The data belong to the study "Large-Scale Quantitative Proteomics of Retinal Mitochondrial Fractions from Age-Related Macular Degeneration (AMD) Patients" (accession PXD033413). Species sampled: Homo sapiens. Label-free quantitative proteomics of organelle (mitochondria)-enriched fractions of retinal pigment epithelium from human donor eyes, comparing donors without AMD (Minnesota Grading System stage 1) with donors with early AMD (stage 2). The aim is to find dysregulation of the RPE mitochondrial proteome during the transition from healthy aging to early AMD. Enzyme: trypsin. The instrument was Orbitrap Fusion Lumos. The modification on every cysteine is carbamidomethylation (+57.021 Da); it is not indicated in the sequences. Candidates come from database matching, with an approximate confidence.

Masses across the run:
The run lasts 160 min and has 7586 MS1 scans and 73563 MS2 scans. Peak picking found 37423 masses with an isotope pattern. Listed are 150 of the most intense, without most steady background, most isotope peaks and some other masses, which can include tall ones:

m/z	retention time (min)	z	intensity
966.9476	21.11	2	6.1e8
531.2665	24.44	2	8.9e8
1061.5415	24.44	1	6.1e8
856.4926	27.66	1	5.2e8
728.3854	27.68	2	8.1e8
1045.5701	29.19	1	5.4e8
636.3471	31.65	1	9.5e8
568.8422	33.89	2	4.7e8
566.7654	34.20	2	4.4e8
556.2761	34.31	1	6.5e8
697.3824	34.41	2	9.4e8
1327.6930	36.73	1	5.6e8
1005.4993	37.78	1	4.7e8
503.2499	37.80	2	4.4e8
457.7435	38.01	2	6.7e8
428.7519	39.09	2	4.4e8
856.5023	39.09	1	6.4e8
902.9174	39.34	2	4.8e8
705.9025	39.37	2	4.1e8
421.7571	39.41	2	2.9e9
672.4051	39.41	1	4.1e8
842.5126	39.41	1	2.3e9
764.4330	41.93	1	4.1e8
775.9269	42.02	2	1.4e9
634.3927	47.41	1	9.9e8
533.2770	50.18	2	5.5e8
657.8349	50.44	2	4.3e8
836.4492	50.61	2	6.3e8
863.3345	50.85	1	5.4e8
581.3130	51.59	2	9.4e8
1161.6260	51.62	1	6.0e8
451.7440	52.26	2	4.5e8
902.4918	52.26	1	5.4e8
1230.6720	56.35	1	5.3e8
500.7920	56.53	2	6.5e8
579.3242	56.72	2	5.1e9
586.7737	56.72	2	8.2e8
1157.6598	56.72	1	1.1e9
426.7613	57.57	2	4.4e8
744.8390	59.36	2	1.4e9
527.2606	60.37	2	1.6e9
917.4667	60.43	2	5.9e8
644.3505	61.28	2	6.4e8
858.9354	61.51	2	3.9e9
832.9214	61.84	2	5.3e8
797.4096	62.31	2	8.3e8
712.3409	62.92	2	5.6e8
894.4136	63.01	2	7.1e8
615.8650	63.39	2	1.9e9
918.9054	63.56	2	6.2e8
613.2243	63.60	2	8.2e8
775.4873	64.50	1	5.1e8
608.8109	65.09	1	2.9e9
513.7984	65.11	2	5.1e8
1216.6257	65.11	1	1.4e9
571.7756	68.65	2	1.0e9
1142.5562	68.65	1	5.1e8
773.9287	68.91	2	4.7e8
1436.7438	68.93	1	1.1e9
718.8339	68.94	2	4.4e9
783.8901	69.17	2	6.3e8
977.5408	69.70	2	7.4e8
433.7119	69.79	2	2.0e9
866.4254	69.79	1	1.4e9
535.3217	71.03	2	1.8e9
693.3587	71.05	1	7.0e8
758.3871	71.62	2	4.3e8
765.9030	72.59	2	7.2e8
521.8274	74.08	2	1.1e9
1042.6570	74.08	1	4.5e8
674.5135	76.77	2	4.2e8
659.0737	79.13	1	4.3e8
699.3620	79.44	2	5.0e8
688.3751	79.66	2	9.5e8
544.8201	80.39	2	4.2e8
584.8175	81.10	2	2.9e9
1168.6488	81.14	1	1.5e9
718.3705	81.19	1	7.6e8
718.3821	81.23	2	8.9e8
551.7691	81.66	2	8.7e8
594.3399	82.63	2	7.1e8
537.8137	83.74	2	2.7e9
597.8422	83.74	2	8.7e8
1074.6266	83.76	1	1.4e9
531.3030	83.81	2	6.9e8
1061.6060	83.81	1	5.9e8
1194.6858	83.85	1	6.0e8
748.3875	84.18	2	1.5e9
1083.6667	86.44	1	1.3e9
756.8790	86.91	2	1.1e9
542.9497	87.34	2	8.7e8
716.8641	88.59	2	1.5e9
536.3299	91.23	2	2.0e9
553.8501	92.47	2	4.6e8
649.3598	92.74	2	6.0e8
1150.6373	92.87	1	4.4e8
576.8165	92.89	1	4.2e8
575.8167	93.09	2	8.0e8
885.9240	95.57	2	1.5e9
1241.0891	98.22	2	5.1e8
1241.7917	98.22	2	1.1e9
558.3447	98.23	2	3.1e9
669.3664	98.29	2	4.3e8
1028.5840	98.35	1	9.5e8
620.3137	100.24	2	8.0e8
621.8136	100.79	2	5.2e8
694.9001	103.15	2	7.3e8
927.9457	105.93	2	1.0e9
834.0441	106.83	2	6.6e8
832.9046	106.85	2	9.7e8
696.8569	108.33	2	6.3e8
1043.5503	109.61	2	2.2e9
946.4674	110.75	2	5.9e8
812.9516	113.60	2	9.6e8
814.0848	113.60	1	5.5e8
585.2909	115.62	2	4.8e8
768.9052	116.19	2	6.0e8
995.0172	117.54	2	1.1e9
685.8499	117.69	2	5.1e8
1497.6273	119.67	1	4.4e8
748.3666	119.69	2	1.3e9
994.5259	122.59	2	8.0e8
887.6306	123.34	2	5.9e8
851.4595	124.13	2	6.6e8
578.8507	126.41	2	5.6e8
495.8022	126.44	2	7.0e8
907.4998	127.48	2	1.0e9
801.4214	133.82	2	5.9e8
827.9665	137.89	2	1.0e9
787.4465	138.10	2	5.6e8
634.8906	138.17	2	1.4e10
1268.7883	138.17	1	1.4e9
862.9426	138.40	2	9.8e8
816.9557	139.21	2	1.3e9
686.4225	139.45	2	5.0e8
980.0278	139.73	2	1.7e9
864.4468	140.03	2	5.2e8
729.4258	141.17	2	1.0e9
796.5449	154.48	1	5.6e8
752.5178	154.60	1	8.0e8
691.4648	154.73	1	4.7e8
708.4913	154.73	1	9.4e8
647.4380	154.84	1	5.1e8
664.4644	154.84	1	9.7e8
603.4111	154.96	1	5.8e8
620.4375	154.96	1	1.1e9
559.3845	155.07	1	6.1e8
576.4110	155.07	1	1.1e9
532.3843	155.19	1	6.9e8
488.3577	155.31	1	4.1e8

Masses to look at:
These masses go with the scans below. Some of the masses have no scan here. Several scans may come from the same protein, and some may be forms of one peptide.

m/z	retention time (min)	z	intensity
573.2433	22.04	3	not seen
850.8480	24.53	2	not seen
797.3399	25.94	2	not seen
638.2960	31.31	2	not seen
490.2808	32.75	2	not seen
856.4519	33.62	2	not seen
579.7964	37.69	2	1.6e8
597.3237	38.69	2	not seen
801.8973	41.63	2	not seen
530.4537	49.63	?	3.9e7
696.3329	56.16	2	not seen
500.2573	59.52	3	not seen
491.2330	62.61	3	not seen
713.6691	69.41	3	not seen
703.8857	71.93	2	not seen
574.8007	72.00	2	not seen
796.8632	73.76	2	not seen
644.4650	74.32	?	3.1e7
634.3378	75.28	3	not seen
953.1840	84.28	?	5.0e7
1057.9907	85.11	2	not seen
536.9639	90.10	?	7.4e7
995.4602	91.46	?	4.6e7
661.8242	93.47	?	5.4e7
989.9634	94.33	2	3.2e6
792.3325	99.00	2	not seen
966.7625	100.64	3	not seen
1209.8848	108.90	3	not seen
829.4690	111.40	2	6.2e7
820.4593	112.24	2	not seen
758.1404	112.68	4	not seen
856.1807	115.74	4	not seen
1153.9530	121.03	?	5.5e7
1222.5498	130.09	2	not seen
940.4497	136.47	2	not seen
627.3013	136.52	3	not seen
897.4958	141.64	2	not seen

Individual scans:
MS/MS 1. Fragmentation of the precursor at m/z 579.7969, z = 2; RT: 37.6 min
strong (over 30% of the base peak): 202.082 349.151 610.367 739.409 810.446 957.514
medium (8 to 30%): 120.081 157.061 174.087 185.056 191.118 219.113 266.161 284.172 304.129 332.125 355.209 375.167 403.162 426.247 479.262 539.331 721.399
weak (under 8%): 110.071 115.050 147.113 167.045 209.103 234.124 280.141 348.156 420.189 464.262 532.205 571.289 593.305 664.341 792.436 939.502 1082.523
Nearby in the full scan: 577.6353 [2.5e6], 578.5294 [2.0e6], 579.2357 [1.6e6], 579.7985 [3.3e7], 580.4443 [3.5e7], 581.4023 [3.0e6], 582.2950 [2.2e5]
Peak identities:
- y1 +K, 147.113
- y2 +H, 284.172
- y3 +A, 355.209
- y4 +A, 426.247
- y5 +L, 539.331
- y6 +A, 610.367
- y7 +E, 739.409
- y8 +A, 810.446
- y9 +F, 957.514
- y9++, 479.262
- b2 +SN, 202.082
- b3 +F, 349.151
- b4 +A, 420.189
- y2-H2O, 266.161
- y7-H2O, 721.399
- y8-H2O, 792.436
- y9-H2O, 939.502
- b2-NH3, 185.056
- b3-NH3, 332.125
- b4-NH3, 403.162
- b5-NH3, 532.205
- a2, 174.087
- precursor-NH3++, 571.289
- internal FA-CO, 191.118
- internal AH, 209.103
- internal FA, 219.113
- internal AAH, 280.141
- internal FAE, 348.156
- immonium H, 110.071
- immonium F, 120.081
Peptide matches:
* SNFAEALAAHK (firm, 99%)

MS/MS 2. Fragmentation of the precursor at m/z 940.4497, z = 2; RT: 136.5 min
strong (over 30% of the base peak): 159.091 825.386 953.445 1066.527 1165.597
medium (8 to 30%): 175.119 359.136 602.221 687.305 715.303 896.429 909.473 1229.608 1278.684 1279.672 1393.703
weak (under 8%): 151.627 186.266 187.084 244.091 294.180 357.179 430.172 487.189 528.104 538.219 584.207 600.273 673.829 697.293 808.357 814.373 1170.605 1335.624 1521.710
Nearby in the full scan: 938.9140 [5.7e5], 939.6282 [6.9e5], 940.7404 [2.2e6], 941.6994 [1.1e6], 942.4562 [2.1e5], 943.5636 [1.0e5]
Peak identities:
- y1 +R, 175.119
- y4 +YFD, 600.273
- y6 +PQ, 825.386
- y7 +A, 896.429
- y8 +G, 953.445
- y9 +I, 1066.527
- y10 +V, 1165.597
- y11 +I, 1278.684
- y12 +D, 1393.703
- b3 +DGW, 359.136
- b4 +Q, 487.189
- b5 +D, 602.221
- b6 +I, 715.303
- b7 +V, 814.373
- y6-NH3, 808.357
- b5-H2O, 584.207
- b6-H2O, 697.293
- a6, 687.305
- internal QD, 244.091
- internal QDI, 357.179
- internal WQD, 430.172
- immonium W, 159.091
Peptide matches:
* DGWQDIVIGAPQYFDR (firm, 99%)

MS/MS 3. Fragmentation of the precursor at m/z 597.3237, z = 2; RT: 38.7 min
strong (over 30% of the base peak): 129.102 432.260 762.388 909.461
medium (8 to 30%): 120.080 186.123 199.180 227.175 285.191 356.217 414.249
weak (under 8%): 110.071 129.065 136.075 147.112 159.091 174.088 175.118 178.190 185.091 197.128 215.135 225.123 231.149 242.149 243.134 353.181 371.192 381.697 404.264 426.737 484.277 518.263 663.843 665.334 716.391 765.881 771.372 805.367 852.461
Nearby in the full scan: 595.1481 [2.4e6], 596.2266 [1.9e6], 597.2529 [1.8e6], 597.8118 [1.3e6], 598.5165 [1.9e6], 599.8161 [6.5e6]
Peak identities:
- y1 +R, 175.118
- y5, 518.263
- y6 +F, 665.334
- y7 +P, 762.388
- y7++, 381.697
- y8 +F, 909.461
- b3 +VGK, 285.191
- b4 +F, 432.260
- b4-H2O, 414.249
- a2, 129.102
- a4, 404.264
- internal GK, 186.123
- immonium F, 120.080
Peptide matches:
* VGKFPFAANSR (firm, 99%)

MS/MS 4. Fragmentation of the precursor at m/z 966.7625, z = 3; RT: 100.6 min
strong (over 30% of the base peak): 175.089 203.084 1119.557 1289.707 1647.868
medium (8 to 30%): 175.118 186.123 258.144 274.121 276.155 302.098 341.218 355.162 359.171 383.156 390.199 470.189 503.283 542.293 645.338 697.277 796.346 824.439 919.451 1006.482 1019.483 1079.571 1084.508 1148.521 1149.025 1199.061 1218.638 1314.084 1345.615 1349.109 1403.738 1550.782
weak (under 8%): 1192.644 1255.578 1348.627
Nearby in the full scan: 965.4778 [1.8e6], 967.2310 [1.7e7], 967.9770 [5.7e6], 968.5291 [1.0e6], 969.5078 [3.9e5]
Peak identities:
- y2 +EK, 276.155
- y3 +N, 390.199
- y4 +L, 503.283
- y11, 1345.615
- y16++, 1019.483
- y18++ +EE, 1148.521
- y20++ +DV, 1255.578
- y22++ +AD, 1348.627
- b2 +MA, 203.084
- b3 +A, 274.121
- y2-H2O, 258.144
- a2, 175.089
- internal ADD, 302.098
- y18++ iso1, 1149.025
Peptide matches:
* MAADDVEEYMIERPEPEFQDLNEK (good, 90%)
Another precursor seems to contribute: TGKPFNPLLGETYELVR, charge 2, m/z 967.52; its peaks: y1 175.118, b6 645.338, y9 1079.571, y11 1289.707, y14 1647.868

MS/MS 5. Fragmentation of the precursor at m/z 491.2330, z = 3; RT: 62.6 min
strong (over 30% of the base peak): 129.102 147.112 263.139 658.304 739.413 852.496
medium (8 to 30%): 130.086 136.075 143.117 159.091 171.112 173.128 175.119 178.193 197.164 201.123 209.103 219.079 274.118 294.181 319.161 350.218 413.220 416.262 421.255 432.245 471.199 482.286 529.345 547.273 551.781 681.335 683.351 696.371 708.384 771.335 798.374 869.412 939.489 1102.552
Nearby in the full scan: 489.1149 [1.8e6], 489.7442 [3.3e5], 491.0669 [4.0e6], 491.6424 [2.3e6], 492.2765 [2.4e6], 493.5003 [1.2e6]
Peak identities:
- y1 +K, 147.112
- y3 +GD, 319.161
- y4 +L, 432.245
- y5 +D, 547.273
- y6 +E[Dehydrated], 658.304
- b3 +IVH, 350.218
- b4 +A, 421.255
- b6 +FD, 683.351
- y1-H2O, 129.102
- y1-NH3, 130.086
- y7-H2O, 771.335
- internal HAFD, 471.199
Peptide matches:
* IVHAFDME[Dehydrated]DLGDK (fair, 65%)
* IVHAFDMED[Dehydrated]LGDK (speculative, 25%)

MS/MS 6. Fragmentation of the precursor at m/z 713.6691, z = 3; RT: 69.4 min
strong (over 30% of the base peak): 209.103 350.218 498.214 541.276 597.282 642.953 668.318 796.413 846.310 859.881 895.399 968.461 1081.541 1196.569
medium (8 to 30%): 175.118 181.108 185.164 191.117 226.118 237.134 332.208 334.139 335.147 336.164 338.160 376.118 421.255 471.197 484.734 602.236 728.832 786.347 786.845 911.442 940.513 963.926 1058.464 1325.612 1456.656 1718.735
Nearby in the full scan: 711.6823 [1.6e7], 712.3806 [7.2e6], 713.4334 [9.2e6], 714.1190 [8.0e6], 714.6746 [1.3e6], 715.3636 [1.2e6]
Peak identities:
- y1 +R, 175.118
- y2 +C, 335.147
- y3 +Y, 498.214
- y4 +V, 597.282
- y5 +A, 668.318
- y6 +K, 796.413
- y7 +D, 911.442
- y8 +G, 968.461
- y8++, 484.734
- y9 +L, 1081.541
- y9++, 541.276
- y10 +D, 1196.569
- y11 +E, 1325.612
- y12 +M, 1456.656
- y12++, 728.832
- y13++ +D, 786.347
- y14 +F, 1718.735
- y14++, 859.881
- y15++ +A, 895.399
- y16++ +H, 963.926
- y16+++, 642.953
- b3 +IVH, 350.218
- b4 +A, 421.255
- b9, 1058.464
- b3-H2O, 332.208
- a2, 185.164
- internal HA-CO, 181.108
- internal HA, 209.103
- internal VH, 237.134
- internal AFD, 334.139
- internal DME, 376.118
- internal HAFD, 471.197
- y13++ iso1, 786.845
Peptide matches:
* IVHAFDMEDLGDKAVYCR (firm, 99%)

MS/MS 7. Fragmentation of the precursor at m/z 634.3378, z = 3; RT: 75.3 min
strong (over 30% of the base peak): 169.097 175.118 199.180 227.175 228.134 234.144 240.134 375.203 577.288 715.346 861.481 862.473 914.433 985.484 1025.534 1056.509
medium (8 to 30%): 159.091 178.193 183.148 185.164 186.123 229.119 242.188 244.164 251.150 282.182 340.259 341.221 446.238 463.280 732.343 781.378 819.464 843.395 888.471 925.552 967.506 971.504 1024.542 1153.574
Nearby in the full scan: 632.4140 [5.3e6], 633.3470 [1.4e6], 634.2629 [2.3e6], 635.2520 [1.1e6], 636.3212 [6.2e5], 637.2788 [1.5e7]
Peak identities:
- y2 +SK, 234.144
- y14++, 781.378
- b2 +LL, 227.175
- b3 +L, 340.259
- a2, 199.180
Peptide matches:
* LLLVM[Oxidation]TDQTSHLALDSK (good, 90%)

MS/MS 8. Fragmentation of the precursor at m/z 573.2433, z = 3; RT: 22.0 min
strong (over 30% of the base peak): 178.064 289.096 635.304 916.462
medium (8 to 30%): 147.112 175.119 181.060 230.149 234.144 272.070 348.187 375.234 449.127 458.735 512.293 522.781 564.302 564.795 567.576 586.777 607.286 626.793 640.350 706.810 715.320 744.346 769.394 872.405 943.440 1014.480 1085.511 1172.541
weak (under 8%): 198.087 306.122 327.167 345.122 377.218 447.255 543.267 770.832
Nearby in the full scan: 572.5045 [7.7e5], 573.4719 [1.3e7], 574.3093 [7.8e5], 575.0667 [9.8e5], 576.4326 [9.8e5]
Peak identities:
- y1 +K, 147.112
- y2 +S, 234.144
- y3 +N, 348.187
- y4 +V, 447.255
- y5 +C, 607.286
- y6 +H, 744.346
- y7 +Q, 872.405
- y8 +A, 943.440
- y9 +A, 1014.480
- y10 +A, 1085.511
- y10++, 543.267
- y11 +S, 1172.541
- y11++, 586.777
- y12++ +P, 635.304
- y13++ +C, 715.320
- b2 +CQ, 289.096
- b3 +C, 449.127
- y12-NH3++, 626.793
- y13-NH3++, 706.810
- y14-NH3++, 770.832
- b2-NH3, 272.070
- precursor-NH3+++, 567.576
- internal PSAA, 327.167
- internal CPS, 345.122
Peptide matches:
* CQCPSAAAQHCVNSK (firm, 99%)

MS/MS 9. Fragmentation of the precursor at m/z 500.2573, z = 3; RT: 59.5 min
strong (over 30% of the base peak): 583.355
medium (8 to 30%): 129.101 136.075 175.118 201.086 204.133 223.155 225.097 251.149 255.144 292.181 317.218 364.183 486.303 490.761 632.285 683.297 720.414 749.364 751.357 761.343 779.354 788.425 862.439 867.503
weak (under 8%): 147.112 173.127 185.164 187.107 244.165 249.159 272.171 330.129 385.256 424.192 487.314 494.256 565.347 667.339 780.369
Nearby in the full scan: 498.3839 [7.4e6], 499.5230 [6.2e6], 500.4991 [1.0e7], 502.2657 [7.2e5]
Peak identities:
- y1 +R, 175.118
- y2 +P, 272.171
- y3 +L, 385.256
- y4 +T, 486.303
- y5 +P, 583.355
- y5++, 292.181
- y6 +H, 720.414
- b2 +HS, 225.097
- b5 +LYM, 632.285
- b6 +F, 779.354
- y2-NH3, 255.144
- y5-H2O, 565.347
- y8-H2O++, 490.761
- b6-H2O, 761.343
- a6, 751.357
- precursor-H2O+++, 494.256
- internal SLY, 364.183
- immonium Y, 136.075
Peptide matches:
* HSLYMFHPTLPR (firm, 99%)

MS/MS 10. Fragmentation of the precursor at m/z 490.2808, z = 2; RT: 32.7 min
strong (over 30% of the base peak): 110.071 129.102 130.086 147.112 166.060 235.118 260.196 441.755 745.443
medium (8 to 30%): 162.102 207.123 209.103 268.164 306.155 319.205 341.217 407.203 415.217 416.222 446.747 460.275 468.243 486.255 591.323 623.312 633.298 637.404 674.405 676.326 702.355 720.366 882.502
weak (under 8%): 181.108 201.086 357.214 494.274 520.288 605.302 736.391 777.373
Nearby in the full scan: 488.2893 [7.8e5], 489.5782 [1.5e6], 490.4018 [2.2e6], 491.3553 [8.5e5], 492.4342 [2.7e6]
Peak identities:
- y1 +K, 147.112
- y2 +I, 260.196
- y4 +AE, 460.275
- y6 +TI, 674.405
- y7 +A, 745.443
- y8 +H, 882.502
- y8++, 441.755
- b2 +PH, 235.118
- b3 +A, 306.155
- b4 +T, 407.203
- b5 +I, 520.288
- b6 +A, 591.323
- b7 +E, 720.366
- y1-H2O, 129.102
- y1-NH3, 130.086
- b7-H2O, 702.355
- a2, 207.123
- internal HA-CO, 181.108
- internal AE, 201.086
- internal HA, 209.103
- internal ATIA, 357.214
- internal TIAE, 415.217
- immonium H, 110.071
Peptide matches:
* PHATIAEIK (firm, 99%)

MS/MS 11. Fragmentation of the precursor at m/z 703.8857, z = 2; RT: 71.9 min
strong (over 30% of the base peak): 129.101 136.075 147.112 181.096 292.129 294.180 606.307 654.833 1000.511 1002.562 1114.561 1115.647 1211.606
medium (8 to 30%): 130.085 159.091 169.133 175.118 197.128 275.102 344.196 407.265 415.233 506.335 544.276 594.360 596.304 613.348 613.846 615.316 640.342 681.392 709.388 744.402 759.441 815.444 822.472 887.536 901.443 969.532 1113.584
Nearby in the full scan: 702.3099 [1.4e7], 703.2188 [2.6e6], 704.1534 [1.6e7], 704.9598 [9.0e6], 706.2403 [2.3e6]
Peak identities:
- y1 +K, 147.112
- y2 +F, 294.180
- y3 +L, 407.265
- y4 +V, 506.335
- y7 +D[Dehydrated]GV, 759.441
- y8 +K, 887.536
- y9 +D, 1002.562
- y10 +L, 1115.647
- b2 +YQ, 292.129
- b8, 901.443
- b9 +V, 1000.511
- b10 +L, 1113.584
- y1-H2O, 129.101
- y1-NH3, 130.085
- y11-H2O++, 613.348
- y11-NH3++, 613.846
- b2-NH3, 275.102
- immonium Y, 136.075
Peptide matches:
* YQLDKD[Dehydrated]GVVLFK (good, 85%)

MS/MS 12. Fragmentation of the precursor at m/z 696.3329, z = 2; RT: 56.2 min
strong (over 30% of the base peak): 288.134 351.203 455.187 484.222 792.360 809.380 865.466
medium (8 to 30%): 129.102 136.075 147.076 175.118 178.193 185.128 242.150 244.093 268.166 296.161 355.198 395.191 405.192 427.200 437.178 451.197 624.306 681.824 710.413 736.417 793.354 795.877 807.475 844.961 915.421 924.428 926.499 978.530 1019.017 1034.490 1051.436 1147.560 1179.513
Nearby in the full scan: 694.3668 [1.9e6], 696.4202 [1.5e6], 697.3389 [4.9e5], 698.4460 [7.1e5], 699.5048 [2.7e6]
Peak identities:
- y4, 455.187
- y7++ +PEK, 405.192
- b3 +[Gln->pyro-Glu]-QLA, 296.161
- b4 +M, 427.200
- b5 +G, 484.222
- b8 +VPE, 809.380
- y4-H2O, 437.178
- b8-NH3, 792.360
- a3, 268.166
- internal MGV, 288.134
- internal PEK, 355.198
Peptide matches:
* [Gln->pyro-Glu]-QLAMGVPEKPHSD (firm, 99%)

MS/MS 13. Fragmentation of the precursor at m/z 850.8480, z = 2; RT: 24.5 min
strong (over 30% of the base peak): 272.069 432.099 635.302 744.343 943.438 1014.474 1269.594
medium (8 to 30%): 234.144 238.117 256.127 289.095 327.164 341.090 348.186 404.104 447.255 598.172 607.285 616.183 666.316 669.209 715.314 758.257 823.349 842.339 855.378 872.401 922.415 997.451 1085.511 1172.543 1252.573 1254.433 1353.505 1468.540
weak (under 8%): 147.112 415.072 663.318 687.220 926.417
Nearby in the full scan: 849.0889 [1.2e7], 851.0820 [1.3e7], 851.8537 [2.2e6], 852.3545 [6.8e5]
Relative to scan 8, the neutral mass is about 17.03 Da lighter. The peaks in common include scan 8's y6, y7, y8, y9, y10, y11, y12++ and y13++. Moved by the same mass: that scan's b2 to 272.069, b3 to 432.099.
Peak identities:
- y1 +K, 147.112
- y2 +S, 234.144
- y3 +N, 348.186
- y4 +V, 447.255
- y5 +C, 607.285
- y6 +H, 744.343
- y7 +Q, 872.401
- y8 +A, 943.438
- y9 +A, 1014.474
- y10 +A, 1085.511
- y11 +S, 1172.543
- y12 +P, 1269.594
- y12++, 635.302
- y13++ +C, 715.314
- b2 +CQ[Ammonia-loss], 272.069
- b3 +C, 432.099
- b5 +PS, 616.183
- b6 +A, 687.220
- b7 +A, 758.257
- b11, 1254.433
- b12 +V, 1353.505
- y7-NH3, 855.378
- y8-NH3, 926.417
- y9-NH3, 997.451
- y12-NH3, 1252.573
- b3-NH3, 415.072
- b5-H2O, 598.172
- b6-H2O, 669.209
- a3, 404.104
- precursor-NH3++, 842.339
- internal PSA-H2O, 238.117
- internal PSA, 256.127
- internal PSAA, 327.164
Peptide matches:
* CQ[Ammonia-loss]CPSAAAQHCVNSK (good, 90%)

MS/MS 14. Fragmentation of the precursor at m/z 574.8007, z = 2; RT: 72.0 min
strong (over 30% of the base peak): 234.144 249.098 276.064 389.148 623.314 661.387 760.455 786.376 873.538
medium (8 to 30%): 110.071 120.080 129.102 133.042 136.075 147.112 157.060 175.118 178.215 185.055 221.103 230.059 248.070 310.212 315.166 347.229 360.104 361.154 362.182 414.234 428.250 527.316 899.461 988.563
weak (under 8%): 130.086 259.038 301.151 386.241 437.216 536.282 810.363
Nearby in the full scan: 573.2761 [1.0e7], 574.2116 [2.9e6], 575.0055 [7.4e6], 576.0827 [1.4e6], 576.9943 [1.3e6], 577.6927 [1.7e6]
Peak identities:
- y1 +K, 147.112
- y2 +S, 234.144
- y3 +I, 347.229
- y6 +SNL, 661.387
- y7 +V, 760.455
- y8 +I, 873.538
- y9 +D, 988.563
- b2 +CD, 276.064
- b3 +I, 389.148
- y1-H2O, 129.102
- y1-NH3, 130.086
- a1, 133.042
- a2, 248.070
- a3, 361.154
- internal VSN, 301.151
- internal SNL, 315.166
- internal IVSN, 414.234
- internal SNLI, 428.250
Peptide matches:
* CDIVSNLISK (firm, 99%)

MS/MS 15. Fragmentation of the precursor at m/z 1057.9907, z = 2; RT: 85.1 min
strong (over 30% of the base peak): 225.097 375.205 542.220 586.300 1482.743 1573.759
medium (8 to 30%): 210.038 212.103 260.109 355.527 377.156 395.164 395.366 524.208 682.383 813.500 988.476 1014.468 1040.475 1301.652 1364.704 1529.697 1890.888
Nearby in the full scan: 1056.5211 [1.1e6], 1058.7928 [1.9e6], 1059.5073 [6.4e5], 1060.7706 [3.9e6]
Peak identities:
- y3 +PMK, 375.205
- y5 +PN, 586.300
- y14, 1573.759
- y17 +STE, 1890.888
- y18++ +H, 1014.468
- b2 +SH, 225.097
- b5 +STE, 542.220
- b14, 1529.697
- b4-H2O, 395.164
- b5-H2O, 524.208
- internal PN, 212.103
Peptide matches:
* SHSTEPNLSSFLNDPNPMK (good, 90%)

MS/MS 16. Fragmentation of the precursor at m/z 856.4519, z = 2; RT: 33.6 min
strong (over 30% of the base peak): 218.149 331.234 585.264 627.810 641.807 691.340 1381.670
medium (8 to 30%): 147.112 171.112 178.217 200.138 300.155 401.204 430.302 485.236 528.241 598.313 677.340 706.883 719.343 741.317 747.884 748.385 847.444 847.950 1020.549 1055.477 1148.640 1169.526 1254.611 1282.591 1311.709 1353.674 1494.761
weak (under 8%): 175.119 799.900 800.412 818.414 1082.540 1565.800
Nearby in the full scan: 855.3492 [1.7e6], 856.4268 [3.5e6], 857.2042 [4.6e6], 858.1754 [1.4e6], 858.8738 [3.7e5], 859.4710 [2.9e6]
Peak identities:
- y1 +K, 147.112
- y2 +A, 218.149
- y3 +I, 331.234
- y4 +V, 430.302
- y9, 1020.549
- y10 +K, 1148.640
- y11 +Y, 1311.709
- y12++ +T, 706.883
- y14++ +GE, 799.900
- b2 +LG, 171.112
- b3 +E, 300.155
- b4 +T, 401.204
- b9, 1055.477
- b9++, 528.241
- b10 +N, 1169.526
- b10++, 585.264
- b11 +I, 1282.591
- b11++, 641.807
- b12 +V, 1381.670
- b12++, 691.340
- b13 +I, 1494.761
- b13++, 747.884
- b14 +A, 1565.800
- y2-H2O, 200.138
- a11, 1254.611
- a12, 1353.674
- precursor-H2O++, 847.444
- precursor-NH3++, 847.950
- b13++ iso1, 748.385
Peptide matches:
* LGETYKD[Dehydrated]HENIVIAK (fair, 80%)
* LGETYKDHE[Dehydrated]NIVIAK (speculative, 10%)

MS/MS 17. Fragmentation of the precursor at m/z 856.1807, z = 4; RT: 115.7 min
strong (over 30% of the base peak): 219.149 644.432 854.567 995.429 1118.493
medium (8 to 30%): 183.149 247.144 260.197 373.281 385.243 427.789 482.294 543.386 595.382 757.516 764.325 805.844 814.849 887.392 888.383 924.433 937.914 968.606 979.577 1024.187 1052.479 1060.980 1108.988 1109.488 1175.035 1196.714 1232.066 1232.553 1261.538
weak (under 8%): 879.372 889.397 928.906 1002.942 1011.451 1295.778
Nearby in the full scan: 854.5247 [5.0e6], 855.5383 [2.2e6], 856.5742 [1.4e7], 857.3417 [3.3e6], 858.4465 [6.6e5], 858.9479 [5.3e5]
Peak identities: nothing assigned
Peptide matches: none found

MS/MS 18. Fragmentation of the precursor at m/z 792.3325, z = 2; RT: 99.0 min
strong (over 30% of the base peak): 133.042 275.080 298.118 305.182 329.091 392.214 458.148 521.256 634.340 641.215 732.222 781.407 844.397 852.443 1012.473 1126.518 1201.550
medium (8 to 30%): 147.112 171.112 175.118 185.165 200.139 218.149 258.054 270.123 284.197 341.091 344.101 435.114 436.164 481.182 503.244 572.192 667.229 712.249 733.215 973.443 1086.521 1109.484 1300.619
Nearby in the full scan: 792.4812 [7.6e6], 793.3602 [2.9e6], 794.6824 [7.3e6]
Peak identities:
- y1 +K, 147.112
- y2 +A, 218.149
- y3 +S, 305.182
- y4 +S, 392.214
- y5 +E, 521.256
- y6 +L, 634.340
- y7 +F, 781.407
- y8 +A, 852.443
- y9 +C, 1012.473
- y10 +N, 1126.518
- b2 +[Gln->pyro-Glu]-QW, 298.118
- b3 +C, 458.148
- b4 +N, 572.192
- b5 +C, 732.222
- y2-H2O, 200.139
- y5-H2O, 503.244
- y10-NH3, 1109.484
- a2, 270.123
- internal CN, 275.080
- internal CNC, 435.114
- immonium C(cam), 133.042
Peptide matches:
* [Gln->pyro-Glu]-QWCNCAFLESSAK (firm, 99%)

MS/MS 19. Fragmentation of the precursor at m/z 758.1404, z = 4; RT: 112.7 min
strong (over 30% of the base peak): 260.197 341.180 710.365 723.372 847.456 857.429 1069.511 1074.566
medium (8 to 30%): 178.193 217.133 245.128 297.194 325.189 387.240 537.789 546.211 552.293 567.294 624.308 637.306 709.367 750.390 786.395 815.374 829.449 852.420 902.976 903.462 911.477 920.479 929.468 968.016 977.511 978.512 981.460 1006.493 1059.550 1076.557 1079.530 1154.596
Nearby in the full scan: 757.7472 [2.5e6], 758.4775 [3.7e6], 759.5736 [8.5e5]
Peak identities:
- y2 +LK, 260.197
- y9, 1059.550
- y15++, 847.456
- y16++ +Q, 911.477
- y17++ +I, 968.016
- b5, 567.294
- b6 +G, 624.308
- b7 +V, 723.372
- b8 +E, 852.420
- b9 +E, 981.460
- b17++, 929.468
- b22+++, 786.395
- y16-NH3++, 902.976
Peptide matches:
* HVTTQGVEENIQEVVGHITEGVCRPLK (good, 90%)

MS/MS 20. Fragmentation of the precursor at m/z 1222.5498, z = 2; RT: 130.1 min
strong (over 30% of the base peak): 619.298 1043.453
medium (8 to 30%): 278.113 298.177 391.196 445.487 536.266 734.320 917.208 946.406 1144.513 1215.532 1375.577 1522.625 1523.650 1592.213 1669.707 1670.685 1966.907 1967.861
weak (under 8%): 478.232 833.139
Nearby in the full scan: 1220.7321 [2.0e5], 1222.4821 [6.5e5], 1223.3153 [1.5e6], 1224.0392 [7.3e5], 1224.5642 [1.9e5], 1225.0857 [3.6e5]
Peak identities:
- y5, 619.298
- y6 +D, 734.320
- y8 +PD, 946.406
- y9 +P, 1043.453
- y10 +T, 1144.513
- y11 +A, 1215.532
- y12 +C, 1375.577
- y13 +F, 1522.625
- y14 +F, 1669.707
- y17 +PSI, 1966.907
- b2 +YN, 278.113
- b3 +L, 391.196
- b4 +S, 478.232
- internal LSP, 298.177
Peptide matches:
* YNLSPSIFFCATPPDDGNLCR (firm, 99%)

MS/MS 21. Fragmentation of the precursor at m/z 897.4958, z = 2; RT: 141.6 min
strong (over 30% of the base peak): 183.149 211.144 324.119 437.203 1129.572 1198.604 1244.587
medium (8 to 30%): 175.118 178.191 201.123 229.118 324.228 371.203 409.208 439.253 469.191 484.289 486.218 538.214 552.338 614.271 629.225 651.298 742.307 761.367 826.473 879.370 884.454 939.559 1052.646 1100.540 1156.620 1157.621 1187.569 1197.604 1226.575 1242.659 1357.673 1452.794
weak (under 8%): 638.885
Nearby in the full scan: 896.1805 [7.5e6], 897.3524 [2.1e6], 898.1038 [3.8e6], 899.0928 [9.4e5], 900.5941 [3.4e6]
Peak identities:
- y7, 761.367
- y11, 1129.572
- y12 +L, 1242.659
- y14 +PL, 1452.794
- b2 +DL, 229.118
- b4 +LP, 439.253
- b5 +L, 552.338
- a2, 201.123
- internal LLP, 324.228
Peptide matches:
* DLLPLLPGTIAGEIES[Formyl]K (speculative, 35%)

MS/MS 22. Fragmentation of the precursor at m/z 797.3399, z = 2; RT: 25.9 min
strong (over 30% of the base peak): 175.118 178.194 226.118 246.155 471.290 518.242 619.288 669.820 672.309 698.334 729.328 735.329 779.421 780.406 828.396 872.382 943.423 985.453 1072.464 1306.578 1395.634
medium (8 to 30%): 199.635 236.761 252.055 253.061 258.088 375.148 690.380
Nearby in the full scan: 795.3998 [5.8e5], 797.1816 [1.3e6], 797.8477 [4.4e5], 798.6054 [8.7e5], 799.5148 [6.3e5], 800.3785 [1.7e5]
Peak identities:
- y1 +R, 175.118
- y2 +A, 246.155
- y6, 672.309
- y7 +G, 729.328
- y8 +V, 828.396
- y9 +D, 943.423
- y10 +E, 1072.464
- y12 +SF, 1306.578
- b4, 375.148
Peptide matches:
* ASESFEDVGHSSDAR (firm, 99%)

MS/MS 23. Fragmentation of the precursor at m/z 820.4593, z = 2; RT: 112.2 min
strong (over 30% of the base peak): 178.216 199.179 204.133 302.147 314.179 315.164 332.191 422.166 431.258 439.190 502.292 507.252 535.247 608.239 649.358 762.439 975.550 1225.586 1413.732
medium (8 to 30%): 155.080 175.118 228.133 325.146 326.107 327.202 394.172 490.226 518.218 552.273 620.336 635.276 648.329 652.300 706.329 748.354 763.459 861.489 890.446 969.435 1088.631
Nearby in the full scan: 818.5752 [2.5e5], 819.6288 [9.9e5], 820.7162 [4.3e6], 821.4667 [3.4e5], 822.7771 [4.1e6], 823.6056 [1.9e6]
Peak identities:
- y2 +GK, 204.133
- y3 +Q, 332.191
- y4 +V, 431.258
- y5 +A, 502.292
- y6 +F, 649.358
- y7 +I, 762.439
- y9 +NV, 975.550
- y10 +I, 1088.631
- y13 +D[Dehydrated]NN, 1413.732
- b5, 552.273
- y3-H2O, 314.179
- y3-NH3, 315.164
- b5-NH3, 535.247
- b6-NH3, 648.329
- a2, 199.179
- internal NI, 228.133
- internal ID[Dehydrated]N, 325.146
- internal D[Dehydrated]NN, 326.107
- internal ID[Dehydrated]NN, 439.190
Peptide matches:
* LID[Dehydrated]NNINVIFAVQGK (good, 85%)

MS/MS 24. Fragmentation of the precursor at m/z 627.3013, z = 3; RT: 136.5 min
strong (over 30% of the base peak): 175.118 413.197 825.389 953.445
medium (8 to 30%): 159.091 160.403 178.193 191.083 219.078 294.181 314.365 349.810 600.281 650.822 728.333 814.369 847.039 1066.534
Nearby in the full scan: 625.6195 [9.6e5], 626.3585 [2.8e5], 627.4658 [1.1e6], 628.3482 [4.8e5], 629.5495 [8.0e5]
Same neutral mass as scan 2, in a different charge state and at about the same time. Recurring here: that scan's b7, y1, y4, y6, y8 and y9.
Peak identities:
- y1 +R, 175.118
- y4 +YFD, 600.281
- y5 +Q, 728.333
- y6 +P, 825.389
- y6++, 413.197
- y8 +GA, 953.445
- y9 +I, 1066.534
- b7, 814.369
- immonium W, 159.091
Peptide matches:
* DGWQDIVIGAPQYFDR (good, 90%)

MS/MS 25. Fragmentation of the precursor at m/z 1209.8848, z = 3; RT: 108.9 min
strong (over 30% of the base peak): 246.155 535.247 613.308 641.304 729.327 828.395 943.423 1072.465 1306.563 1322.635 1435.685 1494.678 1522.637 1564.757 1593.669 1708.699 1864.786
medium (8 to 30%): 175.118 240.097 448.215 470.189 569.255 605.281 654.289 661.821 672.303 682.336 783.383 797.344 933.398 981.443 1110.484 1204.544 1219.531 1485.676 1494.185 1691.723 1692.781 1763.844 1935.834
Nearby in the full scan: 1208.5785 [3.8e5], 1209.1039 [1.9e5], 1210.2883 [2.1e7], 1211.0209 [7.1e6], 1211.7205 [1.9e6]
Against scan 22, the neutral mass is about 2033.97 Da heavier. The peaks in common include that scan's y1, y2, y6, y7, y8, y9, y10 and y12.
Peak identities:
- y1 +R, 175.118
- y2 +A, 246.155
- y4 +SD, 448.215
- y5 +S, 535.247
- y6 +H, 672.303
- y7 +G, 729.327
- y8 +V, 828.395
- y9 +D, 943.423
- y10 +E, 1072.465
- y11 +F, 1219.531
- y12 +S, 1306.563
- y14 +SE, 1522.637
- y15 +A, 1593.669
- y15++, 797.344
- y16 +D, 1708.699
- y18 +GV, 1864.786
- y19 +A, 1935.834
- y29++, 1494.185
- b5, 641.304
- b9, 981.443
- b10 +E, 1110.484
- b11++ +V, 605.281
- b12 +L, 1322.635
- b12++, 661.821
- b14 +LE, 1564.757
- b16 +QA, 1763.844
- y6-H2O, 654.289
- y29-NH3++, 1485.676
- a5, 613.308
- internal PGGEE, 470.189
- internal PGGEEV, 569.255
- y29++ iso1, 1494.678
Peptide matches:
* FLNEHPGGEEVLLEQAGVDASESFEDVGHSSDAR (firm, 99%)

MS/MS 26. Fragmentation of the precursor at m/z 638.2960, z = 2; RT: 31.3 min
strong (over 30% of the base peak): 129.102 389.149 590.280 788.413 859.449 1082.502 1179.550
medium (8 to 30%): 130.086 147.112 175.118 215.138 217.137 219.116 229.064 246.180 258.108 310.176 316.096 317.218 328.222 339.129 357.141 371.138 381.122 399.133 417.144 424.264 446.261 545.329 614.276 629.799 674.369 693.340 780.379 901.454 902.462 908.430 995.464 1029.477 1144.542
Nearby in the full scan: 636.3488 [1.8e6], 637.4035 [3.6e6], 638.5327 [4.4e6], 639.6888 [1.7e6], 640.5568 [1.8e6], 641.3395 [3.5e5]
Peak identities:
- y1 +K, 147.112
- y2 +V, 246.180
- y3 +A, 317.218
- y4 +E, 446.261
- y5 +V, 545.329
- y6 +E, 674.369
- y7 +N, 788.413
- y8 +A, 859.449
- y11 +D[Dehydrated]ST, 1144.542
- b2 +MD[Dehydrated], 229.064
- b3 +S, 316.096
- b4 +T, 417.144
- y1-H2O, 129.102
- y1-NH3, 130.086
- b4-H2O, 399.133
- a4, 389.149
- internal D[Dehydrated]STA, 357.141
Peptide matches:
* MD[Dehydrated]STANEVEAVK (good, 85%)

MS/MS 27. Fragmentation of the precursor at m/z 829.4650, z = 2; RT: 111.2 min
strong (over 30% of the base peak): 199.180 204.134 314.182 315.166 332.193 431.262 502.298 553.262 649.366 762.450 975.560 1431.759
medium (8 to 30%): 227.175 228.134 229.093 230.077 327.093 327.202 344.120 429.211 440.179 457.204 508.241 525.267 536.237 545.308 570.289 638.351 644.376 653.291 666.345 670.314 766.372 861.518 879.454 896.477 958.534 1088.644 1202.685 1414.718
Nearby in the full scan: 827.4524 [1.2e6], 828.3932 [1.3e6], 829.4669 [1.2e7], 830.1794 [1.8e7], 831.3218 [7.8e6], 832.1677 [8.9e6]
Relative to scan 23, the neutral mass is about 18.01 Da heavier. Shared peaks include that scan's y2, y3, y4, y5, y6, y7, y9 and y10. Shifted by that mass: that scan's b5 to 570.289, y13 to 1431.759.
Peak identities:
- y2 +GK, 204.134
- y3 +Q, 332.193
- y4 +V, 431.262
- y5 +A, 502.298
- y6 +F, 649.366
- y7 +I, 762.450
- y8 +V, 861.518
- y9 +N, 975.560
- y10 +I, 1088.644
- y11 +N, 1202.685
- y13 +DN, 1431.759
- b2 +LI, 227.175
- b5 +DNN, 570.289
- b8 +INV, 896.477
- y3-H2O, 314.182
- y3-NH3, 315.166
- y9-NH3, 958.534
- y13-NH3, 1414.718
- b5-NH3, 553.262
- b6-NH3, 666.345
- b8-NH3, 879.454
- a2, 199.180
- internal NI, 228.134
- internal NN, 229.093
- internal DN, 230.077
- internal INV, 327.202
- internal DNN, 344.120
- internal IDNN, 457.204
Peptide matches:
* LIDNNINVIFAVQGK (firm, 99%)

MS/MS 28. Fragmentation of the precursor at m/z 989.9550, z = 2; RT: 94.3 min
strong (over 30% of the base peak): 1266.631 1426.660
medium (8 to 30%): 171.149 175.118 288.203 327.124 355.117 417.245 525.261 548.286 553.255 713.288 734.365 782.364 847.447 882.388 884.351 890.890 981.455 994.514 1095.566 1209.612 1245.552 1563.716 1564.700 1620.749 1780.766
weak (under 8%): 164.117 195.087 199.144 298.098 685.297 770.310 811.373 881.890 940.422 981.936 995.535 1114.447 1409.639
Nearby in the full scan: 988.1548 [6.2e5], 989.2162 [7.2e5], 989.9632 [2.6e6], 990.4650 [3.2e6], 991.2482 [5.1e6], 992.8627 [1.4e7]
Peak identities:
- y1 +R, 175.118
- y2 +L, 288.203
- y3 +E, 417.245
- y4 +M, 548.286
- y5 +W, 734.365
- y6 +L, 847.447
- y7 +F, 994.514
- y8 +T, 1095.566
- y9 +N, 1209.612
- y10 +G, 1266.631
- y11 +C, 1426.660
- y12 +H, 1563.716
- y12++, 782.364
- y13 +G, 1620.749
- y14 +C, 1780.766
- y14++, 890.890
- y15++ +V, 940.422
- b2 +VV, 199.144
- b5 +CGH, 553.255
- b6 +C, 713.288
- b7 +G, 770.310
- b8 +N, 884.351
- b11 +TFL, 1245.552
- y11-NH3, 1409.639
- y14-H2O++, 881.890
- b10-H2O, 1114.447
- a2, 171.149
- a5, 525.261
- internal GH, 195.087
- internal HC, 298.098
- internal CGH, 355.117
- y14-H2O++ iso1, 882.388
Peptide matches:
* VVCGHCGNTFLWMELR (firm, 99%)

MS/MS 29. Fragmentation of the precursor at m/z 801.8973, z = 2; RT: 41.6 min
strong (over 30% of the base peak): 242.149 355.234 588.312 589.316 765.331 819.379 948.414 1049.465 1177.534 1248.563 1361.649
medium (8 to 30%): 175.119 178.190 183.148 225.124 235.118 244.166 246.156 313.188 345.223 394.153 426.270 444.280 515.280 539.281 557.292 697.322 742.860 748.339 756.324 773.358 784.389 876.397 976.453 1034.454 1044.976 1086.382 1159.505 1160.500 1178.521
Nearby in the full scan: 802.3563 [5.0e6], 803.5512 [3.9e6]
Peak identities:
- y1 +R, 175.119
- y2 +A, 246.156
- y3 +V, 345.223
- y5 +QD, 588.312
- y6 +C, 748.339
- y7 +A, 819.379
- y8 +E, 948.414
- y9 +T, 1049.465
- y10 +Q, 1177.534
- y11 +A, 1248.563
- y12 +L, 1361.649
- b2 +LQ, 242.149
- b3 +L, 355.234
- b4 +A, 426.270
- y10-H2O, 1159.505
- y10-NH3, 1160.500
- b2-NH3, 225.124
- internal QLA, 313.188
Peptide matches:
* LQLAQTEACQDVAR (firm, 99%)

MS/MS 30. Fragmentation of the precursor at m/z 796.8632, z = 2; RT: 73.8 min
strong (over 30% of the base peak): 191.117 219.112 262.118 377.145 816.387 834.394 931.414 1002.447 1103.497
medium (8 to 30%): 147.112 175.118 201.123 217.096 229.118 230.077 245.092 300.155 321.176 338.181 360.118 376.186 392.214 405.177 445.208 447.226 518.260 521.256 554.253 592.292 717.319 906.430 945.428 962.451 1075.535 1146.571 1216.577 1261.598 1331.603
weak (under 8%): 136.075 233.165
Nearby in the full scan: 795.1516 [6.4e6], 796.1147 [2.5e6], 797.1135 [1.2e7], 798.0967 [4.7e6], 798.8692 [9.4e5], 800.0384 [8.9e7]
Peak identities:
- y1 +R, 175.118
- y2 +Y, 338.181
- y4 +SE, 554.253
- y5 +Y, 717.319
- y6 +V, 816.387
- y7 +D, 931.414
- y8 +A, 1002.447
- y9 +T, 1103.497
- y10 +I, 1216.577
- y11 +D, 1331.603
- b2 +FN, 262.118
- b3 +D, 377.145
- b2-NH3, 245.092
- b3-NH3, 360.118
- internal DI-CO, 201.123
- internal DI, 229.118
- internal ND, 230.077
- immonium Y, 136.075
Peptide matches:
* FNDITADVYSEYR (firm, 99%)
Another precursor seems to contribute: AFLDALQNQAEASSK, charge 2, m/z 796.90; its peaks: y1 147.112, b2 219.112, y3 321.176, y4 392.214, b4 447.226, b5 518.260, y5 521.256, y6 592.292, y8 834.394, y9 962.451, y10 1075.535, y11 1146.571, y12 1261.598

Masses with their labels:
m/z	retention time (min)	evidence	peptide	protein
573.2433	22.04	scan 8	CQCPSAAAQHCVNSK	ITGB8
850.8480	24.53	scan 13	CQ[Ammonia-loss]CPSAAAQHCVNSK	ITGB8
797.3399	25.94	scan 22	ASESFEDVGHSSDAR	CYB5B
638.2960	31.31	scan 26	MD[Dehydrated]STANEVEAVK	P4HB
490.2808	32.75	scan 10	PHATIAEIK	TECR
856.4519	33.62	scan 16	LGETYKD[Dehydrated]HENIVIAK (site uncertain)	P4HB
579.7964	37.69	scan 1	SNFAEALAAHK	P4HB
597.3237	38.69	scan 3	VGKFPFAANSR	DLD
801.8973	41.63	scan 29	LQLAQTEACQDVAR	CNST
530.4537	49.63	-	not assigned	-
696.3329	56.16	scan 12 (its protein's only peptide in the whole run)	[Gln->pyro-Glu]-QLAMGVPEKPHSD	INSIG1 (rests on one peptide)
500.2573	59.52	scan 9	HSLYMFHPTLPR	FAM234A
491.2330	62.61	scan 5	IVHAFDME[Dehydrated]DLGDK (site uncertain)	CISD1
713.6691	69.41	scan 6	IVHAFDMEDLGDKAVYCR	CISD1
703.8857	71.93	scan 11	YQLDKD[Dehydrated]GVVLFK	P4HB
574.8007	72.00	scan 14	CDIVSNLISK	ITGB8
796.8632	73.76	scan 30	FNDITADVYSEYR	TAPT1
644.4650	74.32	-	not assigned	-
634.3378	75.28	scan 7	LLLVM[Oxidation]TDQTSHLALDSK	ITGB8
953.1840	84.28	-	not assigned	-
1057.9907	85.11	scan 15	SHSTEPNLSSFLNDPNPMK	LIMCH1
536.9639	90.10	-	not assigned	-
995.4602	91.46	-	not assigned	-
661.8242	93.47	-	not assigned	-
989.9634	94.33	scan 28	VVCGHCGNTFLWMELR	PIP4P2
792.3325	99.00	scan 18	[Gln->pyro-Glu]-QWCNCAFLESSAK	RAP1A
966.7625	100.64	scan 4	MAADDVEEYMIERPEPEFQDLNEK	PDCD10
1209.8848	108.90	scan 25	FLNEHPGGEEVLLEQAGVDASESFEDVGHSSDAR	CYB5B
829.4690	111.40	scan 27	LIDNNINVIFAVQGK	ITGB8
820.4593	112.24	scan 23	LID[Dehydrated]NNINVIFAVQGK	ITGB8
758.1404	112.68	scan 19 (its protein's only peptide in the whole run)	HVTTQGVEENIQEVVGHITEGVCRPLK	COG6 (rests on one peptide)
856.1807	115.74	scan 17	not assigned	-
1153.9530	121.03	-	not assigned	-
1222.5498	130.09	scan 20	YNLSPSIFFCATPPDDGNLCR	SORD
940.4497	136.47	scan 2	DGWQDIVIGAPQYFDR	ITGA6
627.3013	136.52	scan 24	DGWQDIVIGAPQYFDR	ITGA6
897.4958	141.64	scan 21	DLLPLLPGTIAGEIES[Formyl]K (only a guess)	ITGB8, if the peptide is right

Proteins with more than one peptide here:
- Scans 1, 11, 16 and 26: 4 peptides of Protein disulfide-isomerase (P4HB, P07237). These scans cover residues 32-42, 196-207 and 410-436 of its 508 residues.
- Scans 5 and 6: 2 peptides of CDGSH iron-sulfur domain-containing protein 1 (CISD1, Q9NZ45). These scans cover residues 56-73 of its 108 residues.
- Scans 7, 8, 13, 14, 23 and 27: 4 peptides of Integrin beta-8 (ITGB8, P26012). These scans cover residues 83-92, 279-295, 332-346 and 583-597 of its 769 residues. Scan 21 may belong here too.
- Scans 22 and 25: 2 peptides of Cytochrome b5 type B (CYB5B, O43169). These scans cover residues 55-88 of its 150 residues.